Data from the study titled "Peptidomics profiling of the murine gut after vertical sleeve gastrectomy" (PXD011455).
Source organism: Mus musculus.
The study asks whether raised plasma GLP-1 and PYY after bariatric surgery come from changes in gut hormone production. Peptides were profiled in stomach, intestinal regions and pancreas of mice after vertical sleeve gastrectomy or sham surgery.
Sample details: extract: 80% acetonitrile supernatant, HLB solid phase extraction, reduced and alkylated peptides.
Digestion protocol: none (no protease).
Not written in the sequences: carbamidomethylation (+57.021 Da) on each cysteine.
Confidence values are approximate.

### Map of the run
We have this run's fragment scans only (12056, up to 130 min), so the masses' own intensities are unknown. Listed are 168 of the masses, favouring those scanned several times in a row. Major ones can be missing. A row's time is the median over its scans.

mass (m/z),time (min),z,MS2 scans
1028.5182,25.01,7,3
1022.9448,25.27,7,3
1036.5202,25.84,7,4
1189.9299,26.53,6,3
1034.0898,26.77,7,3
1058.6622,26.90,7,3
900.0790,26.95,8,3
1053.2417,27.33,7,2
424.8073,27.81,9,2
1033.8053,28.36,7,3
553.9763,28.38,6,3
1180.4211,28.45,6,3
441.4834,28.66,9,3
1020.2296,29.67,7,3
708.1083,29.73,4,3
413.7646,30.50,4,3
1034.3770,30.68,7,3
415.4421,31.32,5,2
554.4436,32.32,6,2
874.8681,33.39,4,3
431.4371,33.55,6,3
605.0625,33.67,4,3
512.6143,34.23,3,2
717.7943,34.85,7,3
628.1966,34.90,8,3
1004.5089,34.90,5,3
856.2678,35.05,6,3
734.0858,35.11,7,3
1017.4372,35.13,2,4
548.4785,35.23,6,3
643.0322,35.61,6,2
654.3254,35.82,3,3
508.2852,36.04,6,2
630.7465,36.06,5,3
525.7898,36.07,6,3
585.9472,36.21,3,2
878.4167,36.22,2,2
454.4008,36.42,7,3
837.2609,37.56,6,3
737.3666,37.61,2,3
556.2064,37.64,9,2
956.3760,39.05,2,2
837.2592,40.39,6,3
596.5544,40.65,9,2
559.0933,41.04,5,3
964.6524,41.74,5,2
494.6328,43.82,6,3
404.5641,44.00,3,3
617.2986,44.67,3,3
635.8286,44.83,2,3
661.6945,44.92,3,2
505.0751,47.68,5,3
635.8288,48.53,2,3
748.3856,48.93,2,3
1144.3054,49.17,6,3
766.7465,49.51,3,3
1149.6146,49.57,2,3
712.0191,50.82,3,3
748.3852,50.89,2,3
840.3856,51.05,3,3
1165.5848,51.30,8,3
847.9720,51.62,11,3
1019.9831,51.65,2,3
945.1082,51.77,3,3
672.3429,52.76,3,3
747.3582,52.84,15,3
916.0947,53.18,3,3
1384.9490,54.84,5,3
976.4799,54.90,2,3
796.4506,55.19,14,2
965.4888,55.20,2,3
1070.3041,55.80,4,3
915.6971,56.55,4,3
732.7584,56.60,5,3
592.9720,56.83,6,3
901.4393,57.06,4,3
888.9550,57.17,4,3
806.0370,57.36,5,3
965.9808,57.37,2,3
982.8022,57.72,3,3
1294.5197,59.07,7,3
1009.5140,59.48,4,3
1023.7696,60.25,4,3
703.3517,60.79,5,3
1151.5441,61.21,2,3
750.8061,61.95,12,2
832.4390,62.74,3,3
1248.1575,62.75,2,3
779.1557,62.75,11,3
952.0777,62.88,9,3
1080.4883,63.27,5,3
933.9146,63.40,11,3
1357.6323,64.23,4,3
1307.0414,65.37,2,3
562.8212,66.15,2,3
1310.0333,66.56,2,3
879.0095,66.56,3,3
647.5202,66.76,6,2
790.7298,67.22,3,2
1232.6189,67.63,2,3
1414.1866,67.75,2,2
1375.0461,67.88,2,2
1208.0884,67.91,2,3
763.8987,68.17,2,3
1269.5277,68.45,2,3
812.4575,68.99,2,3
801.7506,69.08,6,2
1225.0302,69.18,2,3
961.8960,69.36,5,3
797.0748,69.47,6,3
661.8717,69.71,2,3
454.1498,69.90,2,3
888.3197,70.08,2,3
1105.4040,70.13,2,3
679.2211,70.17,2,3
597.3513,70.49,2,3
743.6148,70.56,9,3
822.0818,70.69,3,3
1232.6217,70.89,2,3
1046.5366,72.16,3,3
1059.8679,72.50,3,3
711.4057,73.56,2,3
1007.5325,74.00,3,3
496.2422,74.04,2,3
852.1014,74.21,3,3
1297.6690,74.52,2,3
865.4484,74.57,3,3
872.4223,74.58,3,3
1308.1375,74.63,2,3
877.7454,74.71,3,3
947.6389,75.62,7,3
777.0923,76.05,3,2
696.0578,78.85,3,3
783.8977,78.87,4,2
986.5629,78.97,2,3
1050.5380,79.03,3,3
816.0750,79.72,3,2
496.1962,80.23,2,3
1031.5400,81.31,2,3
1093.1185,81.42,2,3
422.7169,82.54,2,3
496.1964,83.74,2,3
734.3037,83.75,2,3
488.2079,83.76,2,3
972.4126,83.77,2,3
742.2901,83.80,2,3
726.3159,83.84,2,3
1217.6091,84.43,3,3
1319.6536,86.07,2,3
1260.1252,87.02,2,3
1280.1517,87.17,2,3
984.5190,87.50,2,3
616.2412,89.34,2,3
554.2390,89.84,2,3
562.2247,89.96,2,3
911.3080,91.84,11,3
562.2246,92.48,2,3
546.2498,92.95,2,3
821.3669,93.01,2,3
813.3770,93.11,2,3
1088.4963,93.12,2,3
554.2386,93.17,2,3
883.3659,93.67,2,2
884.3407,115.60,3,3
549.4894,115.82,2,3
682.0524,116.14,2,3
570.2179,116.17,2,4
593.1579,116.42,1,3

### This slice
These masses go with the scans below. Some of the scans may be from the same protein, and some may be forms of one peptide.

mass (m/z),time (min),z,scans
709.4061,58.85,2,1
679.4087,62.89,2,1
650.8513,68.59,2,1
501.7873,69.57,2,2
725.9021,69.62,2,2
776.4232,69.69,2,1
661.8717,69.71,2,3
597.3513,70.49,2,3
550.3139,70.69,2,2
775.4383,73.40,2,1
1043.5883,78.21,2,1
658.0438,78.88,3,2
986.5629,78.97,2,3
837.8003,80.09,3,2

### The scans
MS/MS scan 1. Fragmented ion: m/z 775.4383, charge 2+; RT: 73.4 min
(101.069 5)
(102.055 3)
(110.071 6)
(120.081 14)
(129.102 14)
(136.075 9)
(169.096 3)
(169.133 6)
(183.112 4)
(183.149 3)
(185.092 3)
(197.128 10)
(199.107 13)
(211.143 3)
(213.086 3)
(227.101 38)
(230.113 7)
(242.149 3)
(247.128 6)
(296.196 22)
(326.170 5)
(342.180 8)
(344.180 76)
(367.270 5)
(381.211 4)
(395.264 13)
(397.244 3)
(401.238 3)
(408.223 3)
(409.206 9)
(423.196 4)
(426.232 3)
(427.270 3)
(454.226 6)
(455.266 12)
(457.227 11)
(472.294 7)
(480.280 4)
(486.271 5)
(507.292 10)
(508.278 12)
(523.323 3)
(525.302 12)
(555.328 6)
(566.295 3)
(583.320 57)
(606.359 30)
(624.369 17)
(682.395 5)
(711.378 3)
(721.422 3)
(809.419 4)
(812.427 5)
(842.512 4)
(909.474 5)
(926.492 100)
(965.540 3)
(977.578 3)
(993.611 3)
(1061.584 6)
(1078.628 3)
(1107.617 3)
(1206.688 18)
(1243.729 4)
Proposed peptide: QTPVVVPPFLQPEV
Probability correct: 99%
Protein: Beta-casein (CSN2, P02666, Bos taurus), a common contaminant
Interpreted peaks:
a1 101.07
immonium E 102.06
immonium F 120.08
internal-PV-CO 169.13
internal-PV 197.13
internal-TP 199.11
b2-NH3 213.09
internal-PE 227.10
b2 230.11
internal-LQ 242.15
y2 247.13
internal-PVV 296.20
y3-H2O 326.17
internal-PPF 342.18
y3 344.18
internal-PVVV 395.26
internal-TPVV 397.24
b4-H2O 408.22
b4-NH3 409.21
b4 426.23
y4-H2O 454.23
internal-PPFL 455.27
internal-PFLQ 486.27
b5-H2O 507.29
b5-NH3 508.28
b5 525.30
internal-PPFLQ 583.32
b6-H2O 606.36
b6 624.37
b7 721.42
y8-NH3 909.47
y8 926.49
b9 965.54
b10 1078.63
b11 1206.69

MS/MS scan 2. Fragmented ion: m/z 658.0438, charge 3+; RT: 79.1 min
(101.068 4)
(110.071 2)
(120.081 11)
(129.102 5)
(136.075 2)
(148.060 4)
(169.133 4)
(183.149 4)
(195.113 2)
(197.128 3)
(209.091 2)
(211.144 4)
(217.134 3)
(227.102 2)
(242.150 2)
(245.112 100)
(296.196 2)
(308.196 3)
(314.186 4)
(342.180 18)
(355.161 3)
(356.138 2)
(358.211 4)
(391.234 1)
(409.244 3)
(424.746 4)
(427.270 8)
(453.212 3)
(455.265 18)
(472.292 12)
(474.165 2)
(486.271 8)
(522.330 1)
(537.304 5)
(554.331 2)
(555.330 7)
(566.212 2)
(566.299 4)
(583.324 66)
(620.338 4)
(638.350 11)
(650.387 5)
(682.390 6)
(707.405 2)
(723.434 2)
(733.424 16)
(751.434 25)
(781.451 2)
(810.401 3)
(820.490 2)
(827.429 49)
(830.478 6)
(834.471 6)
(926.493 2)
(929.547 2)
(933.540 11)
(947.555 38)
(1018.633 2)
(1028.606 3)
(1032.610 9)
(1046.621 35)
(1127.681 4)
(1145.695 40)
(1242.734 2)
Proposed peptide: IPPLTQTPVVVPPFLQPE
Probability correct: 95%
Protein: Beta-casein (CSN2, P02666, Bos taurus), a common contaminant
Interpreted peaks:
immonium F 120.08
y1 148.06
internal-PV-CO 169.13
a2 183.15
internal-PP 195.11
internal-PV 197.13
b2 211.14
y2-H2O 227.10
internal-LQ 242.15
y2 245.11
internal-PVV 296.20
b3 308.20
internal-PPF 342.18
y3-H2O 355.16
internal-PFL 358.21
internal-PPLT 409.24
internal-PPFL 455.27
internal-PFLQ 486.27
b5 522.33
internal-PPLTQ 537.30
internal-PPFLQ 583.32
internal-PPLTQT 638.35
b6 650.39
a7 723.43
b7-H2O 733.42
b7 751.43
y7-NH3 810.40
y7 827.43
b8-H2O 830.48
y8 926.49
b9-H2O 929.55
b9 947.56
a10 1018.63
b10-H2O 1028.61
b10 1046.62
b11-H2O 1127.68
b11 1145.70
b12 1242.73

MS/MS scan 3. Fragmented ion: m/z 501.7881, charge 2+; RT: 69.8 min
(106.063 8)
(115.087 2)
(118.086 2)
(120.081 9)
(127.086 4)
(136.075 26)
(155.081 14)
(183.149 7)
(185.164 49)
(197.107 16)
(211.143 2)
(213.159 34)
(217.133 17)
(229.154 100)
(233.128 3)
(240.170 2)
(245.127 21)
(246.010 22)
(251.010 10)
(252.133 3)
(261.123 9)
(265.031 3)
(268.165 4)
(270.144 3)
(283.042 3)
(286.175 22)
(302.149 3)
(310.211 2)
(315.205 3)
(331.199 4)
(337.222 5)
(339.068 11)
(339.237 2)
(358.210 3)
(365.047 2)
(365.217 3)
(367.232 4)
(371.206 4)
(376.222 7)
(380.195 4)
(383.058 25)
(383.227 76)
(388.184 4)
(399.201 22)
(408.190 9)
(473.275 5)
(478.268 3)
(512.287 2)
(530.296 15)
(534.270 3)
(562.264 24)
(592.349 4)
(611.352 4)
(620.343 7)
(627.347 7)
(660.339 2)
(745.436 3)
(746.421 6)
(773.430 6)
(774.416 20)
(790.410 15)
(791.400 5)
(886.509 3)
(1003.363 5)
Proposed peptide: LVYPFPGPI
Probability correct: 98%
Protein: Beta-casein (CSN2, P02666, Bos taurus), a common contaminant
Interpreted peaks:
immonium F 120.08
internal-PG-CO 127.09
immonium Y 136.08
internal-PG 155.08
a2 185.16
y2-H2O 211.14
b2 213.16
internal-PF-CO 217.13
y2 229.15
internal-YP-CO 233.13
internal-PF 245.13
internal-PGP 252.13
internal-YP 261.12
y3-H2O 268.17
y3 286.18
internal-FPG 302.15
b3-H2O 358.21
y4-H2O 365.22
b3 376.22
y4 383.23
internal-PFPG 399.20
internal-YPF 408.19
b4 473.28
y5 530.30
a5 592.35
b5 620.34
y6 627.35
a7 746.42
b7 774.42
y7 790.41

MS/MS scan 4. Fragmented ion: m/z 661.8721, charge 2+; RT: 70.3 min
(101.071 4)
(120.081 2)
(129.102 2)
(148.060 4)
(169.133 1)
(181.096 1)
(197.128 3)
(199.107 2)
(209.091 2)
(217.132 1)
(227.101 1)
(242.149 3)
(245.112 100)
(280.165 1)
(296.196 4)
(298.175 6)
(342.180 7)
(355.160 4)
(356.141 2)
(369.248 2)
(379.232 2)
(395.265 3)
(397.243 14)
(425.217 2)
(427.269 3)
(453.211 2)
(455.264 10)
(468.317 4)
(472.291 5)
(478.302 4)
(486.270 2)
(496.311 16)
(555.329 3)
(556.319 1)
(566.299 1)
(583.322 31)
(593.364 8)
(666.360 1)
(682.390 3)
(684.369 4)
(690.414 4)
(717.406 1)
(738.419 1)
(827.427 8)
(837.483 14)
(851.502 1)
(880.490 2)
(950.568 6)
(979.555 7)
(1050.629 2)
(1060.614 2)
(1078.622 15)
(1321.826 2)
Relative to scan 2, the neutral mass is about 649.38 Da lighter. The peaks in common include scan 2's y1, y2 and y7. Moved by the same mass: scan 2's b9 to 298.18 (b3 here), b10 to 397.24 (b4 here), b11 to 496.31 (b5 here), b12 to 593.36 (b6 here).
Proposed peptide: TPVVVPPFLQPE
Probability correct: 99%
Protein: Beta-casein (CSN2, P02666, Bos taurus), a common contaminant
Interpreted peaks:
immonium Q 101.07
immonium F 120.08
y1 148.06
internal-PV-CO 169.13
b2-H2O 181.10
internal-PV 197.13
b2 199.11
y2-H2O 227.10
internal-LQ 242.15
y2 245.11
b3-H2O 280.17
internal-PVV 296.20
b3 298.18
internal-PPF 342.18
y3-H2O 355.16
y3-NH3 356.14
a4 369.25
b4-H2O 379.23
internal-PVVV 395.27
b4 397.24
internal-PPFL 455.26
a5 468.32
b5-H2O 478.30
internal-PFLQ 486.27
b5 496.31
internal-PPFLQ 583.32
b6 593.36
b7 690.41
y7 827.43
b8 837.48
b9 950.57
a10 1050.63
b10-H2O 1060.61
b10 1078.62

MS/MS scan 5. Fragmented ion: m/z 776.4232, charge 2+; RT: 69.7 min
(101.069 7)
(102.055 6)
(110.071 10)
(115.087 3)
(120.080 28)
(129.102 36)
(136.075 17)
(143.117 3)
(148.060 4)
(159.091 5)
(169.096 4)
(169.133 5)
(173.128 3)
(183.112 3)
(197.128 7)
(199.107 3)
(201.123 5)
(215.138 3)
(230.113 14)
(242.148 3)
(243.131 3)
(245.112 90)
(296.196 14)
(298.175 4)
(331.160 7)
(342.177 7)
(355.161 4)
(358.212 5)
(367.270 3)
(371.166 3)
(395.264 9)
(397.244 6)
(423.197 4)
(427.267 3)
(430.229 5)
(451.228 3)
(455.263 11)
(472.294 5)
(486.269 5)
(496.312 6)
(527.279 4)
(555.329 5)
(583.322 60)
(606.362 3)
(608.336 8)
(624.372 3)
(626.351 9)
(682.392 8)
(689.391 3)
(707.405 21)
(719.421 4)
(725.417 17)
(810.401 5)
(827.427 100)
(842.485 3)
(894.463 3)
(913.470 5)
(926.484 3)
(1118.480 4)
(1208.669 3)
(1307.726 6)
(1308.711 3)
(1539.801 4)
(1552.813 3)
Against scan 4, the neutral mass is about 229.10 Da heavier. Shared peaks include scan 4's y1, y2 and y7. Moved by the same mass: that scan's b3 to 527.28 (b5 here), b4 to 626.35 (b6 here), b5 to 725.42 (b7 here), b10 to 1307.73 (b12 here).
Proposed peptide: TQTPVVVPPFLQPE
Probability correct: 99%
Protein: Beta-casein (CSN2, P02666, Bos taurus), a common contaminant
Interpreted peaks:
immonium Q 101.07
immonium E 102.06
immonium F 120.08
y1 148.06
internal-PV-CO 169.13
internal-PV 197.13
internal-TP 199.11
b2 230.11
internal-LQ 242.15
y2 245.11
internal-PVV 296.20
internal-TPV 298.18
b3 331.16
internal-PPF 342.18
y3-H2O 355.16
internal-PFL 358.21
internal-PVVV 395.26
internal-TPVV 397.24
internal-PPFL 455.26
internal-PFLQ 486.27
b5 527.28
internal-PPFLQ 583.32
b6-H2O 608.34
b6 626.35
b7-H2O 707.41
b7 725.42
y7-NH3 810.40
y7 827.43
b12 1307.73

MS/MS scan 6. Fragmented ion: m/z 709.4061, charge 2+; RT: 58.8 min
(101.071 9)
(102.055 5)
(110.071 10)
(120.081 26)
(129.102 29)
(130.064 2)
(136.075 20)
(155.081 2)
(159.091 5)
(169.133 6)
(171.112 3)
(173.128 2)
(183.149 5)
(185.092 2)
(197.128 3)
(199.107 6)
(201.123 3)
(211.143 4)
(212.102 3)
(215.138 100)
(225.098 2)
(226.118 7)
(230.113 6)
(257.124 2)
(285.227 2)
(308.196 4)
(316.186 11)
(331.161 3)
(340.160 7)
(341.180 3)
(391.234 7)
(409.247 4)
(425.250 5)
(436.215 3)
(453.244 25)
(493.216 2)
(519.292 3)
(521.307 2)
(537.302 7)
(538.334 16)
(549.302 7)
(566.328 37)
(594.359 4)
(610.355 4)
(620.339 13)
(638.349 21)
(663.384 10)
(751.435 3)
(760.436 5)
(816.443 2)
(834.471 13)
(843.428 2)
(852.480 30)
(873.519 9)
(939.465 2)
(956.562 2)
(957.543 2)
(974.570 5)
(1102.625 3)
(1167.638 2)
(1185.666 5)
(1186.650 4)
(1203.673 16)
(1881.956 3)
Proposed peptide: LPQNIPPLTQTPV
Probability correct: 99%
Protein: Beta-casein (CSN2, P02666, Bos taurus), a common contaminant
Interpreted peaks:
immonium Q 101.07
internal-TP-CO 171.11
a2 183.15
y2-H2O 197.13
internal-TP 199.11
b2 211.14
internal-TQ-H2O 212.10
y2 215.14
internal-PQ 226.12
internal-TQ 230.11
internal-IPP 308.20
y3 316.19
internal-TQT 331.16
internal-PQN 340.16
internal-PPLT 409.25
a4 425.25
b4-NH3 436.22
b4 453.24
internal-PPLTQ 537.30
a5 538.33
b5-NH3 549.30
b5 566.33
internal-PPLTQT 638.35
b6 663.38
b7 760.44
y8-H2O 834.47
y8 852.48
b8 873.52
b9-H2O 956.56
b9-NH3 957.54
b9 974.57
b10 1102.63
b11-H2O 1185.67
b11-NH3 1186.65
b11 1203.67

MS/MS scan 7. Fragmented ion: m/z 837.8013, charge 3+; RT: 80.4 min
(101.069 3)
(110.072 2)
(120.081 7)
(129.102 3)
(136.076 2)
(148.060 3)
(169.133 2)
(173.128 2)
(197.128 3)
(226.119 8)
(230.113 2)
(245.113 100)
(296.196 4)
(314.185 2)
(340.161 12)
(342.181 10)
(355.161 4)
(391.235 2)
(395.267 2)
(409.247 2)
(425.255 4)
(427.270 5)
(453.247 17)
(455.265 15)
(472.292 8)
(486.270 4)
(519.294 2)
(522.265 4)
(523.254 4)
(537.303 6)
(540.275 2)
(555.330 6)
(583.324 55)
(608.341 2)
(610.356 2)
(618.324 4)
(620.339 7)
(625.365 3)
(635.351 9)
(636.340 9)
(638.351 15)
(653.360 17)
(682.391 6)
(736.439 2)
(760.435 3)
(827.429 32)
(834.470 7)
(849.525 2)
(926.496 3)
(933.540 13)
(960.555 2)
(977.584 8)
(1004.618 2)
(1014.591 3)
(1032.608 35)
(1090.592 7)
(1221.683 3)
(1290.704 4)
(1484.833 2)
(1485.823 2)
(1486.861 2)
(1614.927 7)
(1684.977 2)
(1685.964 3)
Relative to scan 2, the neutral mass is about 539.27 Da heavier. Shared peaks include that scan's y1, y2, y7 and y8. Shifted by that mass: that scan's b7 to 1290.70 (b12 here).
Proposed peptide: SLPQNIPPLTQTPVVVPPFLQPE
Probability correct: 90%
Protein: Beta-casein (CSN2, P02666, Bos taurus), a common contaminant
Interpreted peaks:
immonium F 120.08
y1 148.06
a2 173.13
y2 245.11
internal-PVV 296.20
internal-PQN 340.16
internal-PPF 342.18
y3-H2O 355.16
internal-PVVV 395.27
internal-PPLT 409.25
internal-LPQN 453.25
internal-PPFL 455.27
internal-PFLQ 486.27
b5-H2O 522.27
b5-NH3 523.25
internal-PPLTQ 537.30
b5 540.28
internal-PPFLQ 583.32
a6 625.37
b6-H2O 635.35
b6-NH3 636.34
internal-PPLTQT 638.35
b6 653.36
y7 827.43
y8 926.50
b9 960.56
y11 1221.68
b12 1290.70

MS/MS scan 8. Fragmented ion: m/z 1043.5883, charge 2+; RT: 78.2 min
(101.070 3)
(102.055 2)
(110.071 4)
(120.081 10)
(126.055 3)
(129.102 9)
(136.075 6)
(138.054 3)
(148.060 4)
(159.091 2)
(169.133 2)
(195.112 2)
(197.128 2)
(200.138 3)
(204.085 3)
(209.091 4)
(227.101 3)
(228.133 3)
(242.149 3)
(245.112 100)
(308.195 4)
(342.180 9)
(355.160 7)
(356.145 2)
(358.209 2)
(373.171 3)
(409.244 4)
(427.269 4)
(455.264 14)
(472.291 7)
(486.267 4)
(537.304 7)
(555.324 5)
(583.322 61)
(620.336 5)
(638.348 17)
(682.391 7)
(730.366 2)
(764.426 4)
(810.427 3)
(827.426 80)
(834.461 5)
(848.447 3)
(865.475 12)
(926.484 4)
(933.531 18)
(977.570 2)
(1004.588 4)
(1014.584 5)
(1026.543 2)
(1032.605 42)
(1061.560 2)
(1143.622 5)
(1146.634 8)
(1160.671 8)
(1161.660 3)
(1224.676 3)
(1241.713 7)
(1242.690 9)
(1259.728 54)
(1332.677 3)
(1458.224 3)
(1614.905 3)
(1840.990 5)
Relative to scan 2, the neutral mass is about 114.05 Da heavier. Recurring here: scan 2's y1, y2, y7 and y8. Moved by the same mass: scan 2's b6 to 764.43 (b7 here), b7 to 865.48 (b8 here), b10 to 1160.67 (b11 here), b11 to 1259.73 (b12 here).
Proposed peptide: NIPPLTQTPVVVPPFLQPE
Probability correct: 99%
Protein: Beta-casein (CSN2, P02666, Bos taurus), a common contaminant
Interpreted peaks:
immonium Q 101.07
immonium E 102.06
immonium F 120.08
y1 148.06
internal-PV-CO 169.13
internal-PP 195.11
internal-PV 197.13
a2 200.14
y2-H2O 227.10
b2 228.13
internal-LQ 242.15
y2 245.11
internal-IPP 308.20
internal-PPF 342.18
y3-H2O 355.16
y3-NH3 356.15
internal-PFL 358.21
y3 373.17
internal-PPLT 409.24
internal-PPFL 455.26
internal-PFLQ 486.27
internal-PPLTQ 537.30
internal-PPFLQ 583.32
internal-PPLTQT 638.35
y6 730.37
b7 764.43
y7 827.43
b8-NH3 848.45
b8 865.48
y8 926.48
b11-NH3 1143.62
b11 1160.67
b12-H2O 1241.71
b12-NH3 1242.69
b12 1259.73
y17-H2O 1840.99

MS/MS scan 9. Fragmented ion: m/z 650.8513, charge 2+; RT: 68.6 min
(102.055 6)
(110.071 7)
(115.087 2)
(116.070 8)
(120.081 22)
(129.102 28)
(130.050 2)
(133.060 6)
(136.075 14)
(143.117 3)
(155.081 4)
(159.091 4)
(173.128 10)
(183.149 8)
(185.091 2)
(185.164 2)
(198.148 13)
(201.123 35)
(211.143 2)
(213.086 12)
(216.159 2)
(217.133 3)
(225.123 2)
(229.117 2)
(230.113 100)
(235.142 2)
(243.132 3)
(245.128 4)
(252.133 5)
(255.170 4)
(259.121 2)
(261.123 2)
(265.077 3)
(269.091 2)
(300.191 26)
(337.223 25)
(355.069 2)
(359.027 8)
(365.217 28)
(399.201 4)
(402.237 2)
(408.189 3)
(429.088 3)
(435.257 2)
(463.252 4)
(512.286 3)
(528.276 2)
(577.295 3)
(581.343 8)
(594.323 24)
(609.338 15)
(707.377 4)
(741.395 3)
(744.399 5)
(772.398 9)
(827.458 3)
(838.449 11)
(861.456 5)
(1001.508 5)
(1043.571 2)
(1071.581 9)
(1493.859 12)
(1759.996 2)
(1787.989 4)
Proposed peptide: SLVYPFPGPIPN
Probability correct: 99%
Protein: Beta-casein (CSN2, P02666, Bos taurus), a common contaminant
Interpreted peaks:
immonium F 120.08
y1 133.06
immonium Y 136.08
internal-PG 155.08
a2 173.13
internal-PI-CO 183.15
b2 201.12
internal-PI 211.14
y2-NH3 213.09
internal-PF-CO 217.13
y2 230.11
internal-PF 245.13
internal-PGP 252.13
internal-YP 261.12
b3 300.19
internal-PGPI 365.22
internal-PFPG 399.20
internal-YPF 408.19
a4 435.26
b4 463.25
y6-NH3 577.30
y6 594.32
internal-PFPGPI 609.34
b6 707.38
y7 741.40
y8 838.45
b8 861.46
y9 1001.51
b10 1071.58

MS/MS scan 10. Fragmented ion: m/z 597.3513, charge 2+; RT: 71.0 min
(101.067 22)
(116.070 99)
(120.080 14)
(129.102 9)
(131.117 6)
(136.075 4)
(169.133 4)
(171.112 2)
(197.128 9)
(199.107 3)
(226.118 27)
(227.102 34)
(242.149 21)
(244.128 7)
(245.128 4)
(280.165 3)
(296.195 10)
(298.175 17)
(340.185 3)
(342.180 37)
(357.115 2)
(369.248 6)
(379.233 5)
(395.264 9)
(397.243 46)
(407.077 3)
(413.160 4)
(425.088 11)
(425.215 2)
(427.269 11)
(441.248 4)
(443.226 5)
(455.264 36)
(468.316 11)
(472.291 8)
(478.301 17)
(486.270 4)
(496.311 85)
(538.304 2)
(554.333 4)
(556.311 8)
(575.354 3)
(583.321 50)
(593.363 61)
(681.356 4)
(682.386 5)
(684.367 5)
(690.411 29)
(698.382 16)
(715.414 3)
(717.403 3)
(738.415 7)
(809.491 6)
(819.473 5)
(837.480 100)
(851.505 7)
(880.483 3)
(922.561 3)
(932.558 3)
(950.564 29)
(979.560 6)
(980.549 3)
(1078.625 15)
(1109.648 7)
Compared with scan 4, the neutral mass is about 129.04 Da lighter. Recurring here: scan 4's b3, b4, b5, b6, b7, b8, b9 and b10. Shifted by that mass: that scan's y2 to 116.07 (y1 here), y7 to 698.38 (y6 here).
Proposed peptide: TPVVVPPFLQP
Probability correct: 99%
Protein: Beta-casein (CSN2, P02666, Bos taurus), a common contaminant
Interpreted peaks:
y1 116.07
immonium F 120.08
internal-PV-CO 169.13
a2 171.11
internal-PV 197.13
b2 199.11
y2-H2O 226.12
y2-NH3 227.10
internal-LQ 242.15
y2 244.13
internal-PF 245.13
b3-H2O 280.17
internal-PVV 296.20
b3 298.18
y3-NH3 340.19
internal-PPF 342.18
a4 369.25
b4-H2O 379.23
internal-PVVV 395.26
b4 397.24
internal-VPPF 441.25
internal-PPFL 455.26
a5 468.32
b5-H2O 478.30
y4-H2O 486.27
b5 496.31
b6-H2O 575.35
internal-PPFLQ 583.32
b6 593.36
y6-NH3 681.36
b7 690.41
y6 698.38
a8 809.49
b8-H2O 819.47
b8 837.48
b9-H2O 932.56
b9 950.56
b10 1078.63

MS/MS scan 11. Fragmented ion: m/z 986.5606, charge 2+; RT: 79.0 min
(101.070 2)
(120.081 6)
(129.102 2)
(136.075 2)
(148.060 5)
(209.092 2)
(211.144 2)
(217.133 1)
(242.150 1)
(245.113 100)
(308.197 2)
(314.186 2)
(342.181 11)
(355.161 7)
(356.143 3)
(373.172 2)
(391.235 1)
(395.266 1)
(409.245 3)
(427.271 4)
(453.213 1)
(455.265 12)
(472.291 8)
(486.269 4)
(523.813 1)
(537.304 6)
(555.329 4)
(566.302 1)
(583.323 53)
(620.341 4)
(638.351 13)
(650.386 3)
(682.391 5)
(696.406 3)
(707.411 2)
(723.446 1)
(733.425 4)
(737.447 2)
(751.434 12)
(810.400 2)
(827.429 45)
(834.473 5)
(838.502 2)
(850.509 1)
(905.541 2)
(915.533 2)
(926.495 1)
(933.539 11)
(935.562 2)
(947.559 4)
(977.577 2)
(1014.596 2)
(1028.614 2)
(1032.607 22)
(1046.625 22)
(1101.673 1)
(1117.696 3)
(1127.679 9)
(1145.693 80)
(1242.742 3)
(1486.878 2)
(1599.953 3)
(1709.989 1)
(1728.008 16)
The same neutral mass as scan 2, at another charge and at about the same time. Recurring here: scan 2's b9, b10, b11, b12, y1, y2, y7 and y8.
Proposed peptide: IPPLTQTPVVVPPFLQPE
Probability correct: 95%
Protein: Beta-casein (CSN2, P02666, Bos taurus), a common contaminant
Interpreted peaks:
immonium Q 101.07
immonium F 120.08
y1 148.06
b2 211.14
internal-LQ 242.15
y2 245.11
b3 308.20
internal-PPF 342.18
y3-H2O 355.16
y3-NH3 356.14
y3 373.17
internal-PVVV 395.27
internal-PPLT 409.25
internal-PPFL 455.27
internal-PFLQ 486.27
internal-PPLTQ 537.30
internal-PPFLQ 583.32
internal-PPLTQT 638.35
b6 650.39
b7-H2O 733.43
b7 751.43
y7-NH3 810.40
y7 827.43
y8 926.50
b9 947.56
b10-H2O 1028.61
b10 1046.63
a11 1117.70
b11-H2O 1127.68
b11 1145.69
b12 1242.74
b14 1486.88
b15 1599.95
b16-H2O 1709.99
b16 1728.01

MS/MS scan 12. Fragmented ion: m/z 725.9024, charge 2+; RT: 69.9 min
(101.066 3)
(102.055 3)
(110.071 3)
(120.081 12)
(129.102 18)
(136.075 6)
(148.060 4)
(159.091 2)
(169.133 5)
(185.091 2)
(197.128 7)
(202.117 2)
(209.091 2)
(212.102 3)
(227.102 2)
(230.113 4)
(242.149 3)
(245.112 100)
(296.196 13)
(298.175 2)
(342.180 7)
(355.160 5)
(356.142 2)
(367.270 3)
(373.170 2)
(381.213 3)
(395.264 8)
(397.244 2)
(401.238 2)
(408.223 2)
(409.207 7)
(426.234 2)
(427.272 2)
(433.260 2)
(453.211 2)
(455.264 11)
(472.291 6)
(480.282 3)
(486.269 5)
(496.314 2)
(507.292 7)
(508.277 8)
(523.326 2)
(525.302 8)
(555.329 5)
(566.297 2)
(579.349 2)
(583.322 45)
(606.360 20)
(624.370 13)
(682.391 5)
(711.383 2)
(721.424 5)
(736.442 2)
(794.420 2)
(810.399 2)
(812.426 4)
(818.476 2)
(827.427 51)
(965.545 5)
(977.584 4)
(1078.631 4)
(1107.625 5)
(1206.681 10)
Compared with scan 1, this peptide measures about 99.07 Da lighter. Recurring here: scan 1's b2, b4, b5, b6, b7, b9, b10 and b11. Shifted by that mass: scan 1's y2 to 148.06 (y1 here), y3 to 245.11 (y2 here), y8 to 827.43 (y7 here).
Proposed peptide: QTPVVVPPFLQPE
Probability correct: 99%
Protein: Beta-casein (CSN2, P02666, Bos taurus), a common contaminant
Interpreted peaks:
immonium E 102.06
immonium F 120.08
y1 148.06
internal-PV-CO 169.13
internal-PV 197.13
a2 202.12
b2-H2O 212.10
y2-H2O 227.10
b2 230.11
internal-LQ 242.15
y2 245.11
internal-PVV 296.20
internal-TPV 298.18
internal-PPF 342.18
y3-H2O 355.16
y3-NH3 356.14
y3 373.17
internal-PVVV 395.26
internal-TPVV 397.24
b4-H2O 408.22
b4-NH3 409.21
b4 426.23
internal-PPFL 455.26
internal-PFLQ 486.27
b5-H2O 507.29
b5-NH3 508.28
b5 525.30
internal-PPFLQ 583.32
b6-H2O 606.36
b6 624.37
b7 721.42
y7-NH3 810.40
b8 818.48
y7 827.43
b9 965.55
b10 1078.63
b11 1206.68

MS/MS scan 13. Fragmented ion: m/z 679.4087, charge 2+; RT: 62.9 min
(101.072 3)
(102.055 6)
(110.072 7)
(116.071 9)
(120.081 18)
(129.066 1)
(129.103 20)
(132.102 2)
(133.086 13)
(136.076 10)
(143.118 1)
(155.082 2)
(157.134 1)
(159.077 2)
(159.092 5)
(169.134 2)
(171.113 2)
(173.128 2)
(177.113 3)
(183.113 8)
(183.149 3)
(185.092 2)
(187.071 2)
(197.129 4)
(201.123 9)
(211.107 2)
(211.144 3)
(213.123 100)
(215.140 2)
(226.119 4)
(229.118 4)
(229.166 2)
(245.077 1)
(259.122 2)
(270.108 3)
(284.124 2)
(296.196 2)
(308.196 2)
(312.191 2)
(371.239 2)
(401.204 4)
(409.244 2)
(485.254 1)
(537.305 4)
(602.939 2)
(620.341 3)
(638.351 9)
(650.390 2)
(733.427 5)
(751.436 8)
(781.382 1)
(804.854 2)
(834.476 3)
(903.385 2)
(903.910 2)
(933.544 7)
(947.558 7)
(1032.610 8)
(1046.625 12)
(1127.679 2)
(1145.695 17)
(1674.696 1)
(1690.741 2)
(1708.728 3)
Relative to scan 11, this peptide measures about 614.30 Da lighter. The peaks in common include scan 11's b2, b3, b6, b7, b9, b10 and b11. Shifted by that mass: scan 11's y7 to 213.12 (y2 here), y8 to 312.19 (y3 here).
Proposed peptide: IPPLTQTPVVVPP
Probability correct: 99%
Protein: Beta-casein (CSN2, P02666, Bos taurus), a common contaminant
Interpreted peaks:
immonium Q 101.07
y1 116.07
internal-PV-CO 169.13
a2 183.15
internal-PV 197.13
b2 211.14
y2 213.12
internal-LT 215.14
internal-PVV 296.20
b3 308.20
y3 312.19
internal-PPLT 409.24
internal-PPLTQ 537.31
internal-PPLTQT 638.35
b6 650.39
b7-H2O 733.43
b7 751.44
b9 947.56
y10-H2O 1032.61
b10 1046.63
b11-H2O 1127.68
b11 1145.70

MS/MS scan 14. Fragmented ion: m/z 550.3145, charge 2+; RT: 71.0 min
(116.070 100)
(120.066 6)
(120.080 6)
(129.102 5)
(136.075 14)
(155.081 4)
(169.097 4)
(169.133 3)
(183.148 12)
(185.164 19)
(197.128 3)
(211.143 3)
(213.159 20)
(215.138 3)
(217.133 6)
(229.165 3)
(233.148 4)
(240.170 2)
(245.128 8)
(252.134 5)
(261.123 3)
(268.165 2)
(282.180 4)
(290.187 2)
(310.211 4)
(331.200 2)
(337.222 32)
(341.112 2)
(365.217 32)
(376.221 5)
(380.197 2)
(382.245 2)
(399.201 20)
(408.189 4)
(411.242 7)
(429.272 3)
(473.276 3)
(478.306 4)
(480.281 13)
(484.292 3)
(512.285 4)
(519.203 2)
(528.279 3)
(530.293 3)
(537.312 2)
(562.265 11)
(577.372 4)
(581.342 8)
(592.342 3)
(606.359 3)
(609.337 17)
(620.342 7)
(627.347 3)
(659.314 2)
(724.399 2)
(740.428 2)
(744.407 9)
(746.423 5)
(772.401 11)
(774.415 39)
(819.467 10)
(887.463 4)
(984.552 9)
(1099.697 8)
Against scan 3, this peptide measures about 97.05 Da heavier. Recurring here: scan 3's b2, b3, b4, b5 and b7. Moved by the same mass: that scan's y4 to 480.28 (y5 here), y5 to 627.35 (y6 here), y6 to 724.40 (y7 here), y7 to 887.46 (y8 here).
Proposed peptide: LVYPFPGPIP
Probability correct: 95%
Protein: Beta-casein (CSN2, P02666, Bos taurus), a common contaminant
Interpreted peaks:
y1 116.07
immonium F 120.08
immonium Y 136.08
internal-PG 155.08
a2 185.16
y2-H2O 211.14
b2 213.16
internal-PF-CO 217.13
internal-PF 245.13
internal-PGP 252.13
internal-YP 261.12
internal-GPI 268.17
y4-H2O 365.22
b3 376.22
internal-PFPG 399.20
internal-YPF 408.19
b4 473.28
y5 480.28
internal-PFPGPI 609.34
b5 620.34
y6 627.35
y7 724.40
a7 746.42
b7 774.42
y8 887.46
b9 984.55

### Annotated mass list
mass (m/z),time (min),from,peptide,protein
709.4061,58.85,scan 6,LPQNIPPLTQTPV,"CSN2 of Bos taurus, a contaminant"
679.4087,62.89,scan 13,IPPLTQTPVVVPP,"CSN2 of Bos taurus, a contaminant"
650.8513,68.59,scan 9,SLVYPFPGPIPN,"CSN2 of Bos taurus, a contaminant"
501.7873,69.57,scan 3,LVYPFPGPI,"CSN2 of Bos taurus, a contaminant"
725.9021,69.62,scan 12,QTPVVVPPFLQPE,"CSN2 of Bos taurus, a contaminant"
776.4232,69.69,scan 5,TQTPVVVPPFLQPE,"CSN2 of Bos taurus, a contaminant"
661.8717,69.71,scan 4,TPVVVPPFLQPE,"CSN2 of Bos taurus, a contaminant"
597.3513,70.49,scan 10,TPVVVPPFLQP,"CSN2 of Bos taurus, a contaminant"
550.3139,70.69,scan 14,LVYPFPGPIP,"CSN2 of Bos taurus, a contaminant"
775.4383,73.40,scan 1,QTPVVVPPFLQPEV,"CSN2 of Bos taurus, a contaminant"
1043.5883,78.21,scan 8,NIPPLTQTPVVVPPFLQPE,"CSN2 of Bos taurus, a contaminant"
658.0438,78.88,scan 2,IPPLTQTPVVVPPFLQPE,"CSN2 of Bos taurus, a contaminant"
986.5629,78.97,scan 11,IPPLTQTPVVVPPFLQPE,"CSN2 of Bos taurus, a contaminant"
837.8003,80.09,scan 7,SLPQNIPPLTQTPVVVPPFLQPE,"CSN2 of Bos taurus, a contaminant"

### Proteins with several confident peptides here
- Scans 1, 2, 3, 4, 5, 6, 7, 8, 9, 10, 11, 12, 13 and 14: 13 peptides of Beta-casein (CSN2, P02666, Bos taurus), a common contaminant. These scans cover residues 72-107 of its 224 residues.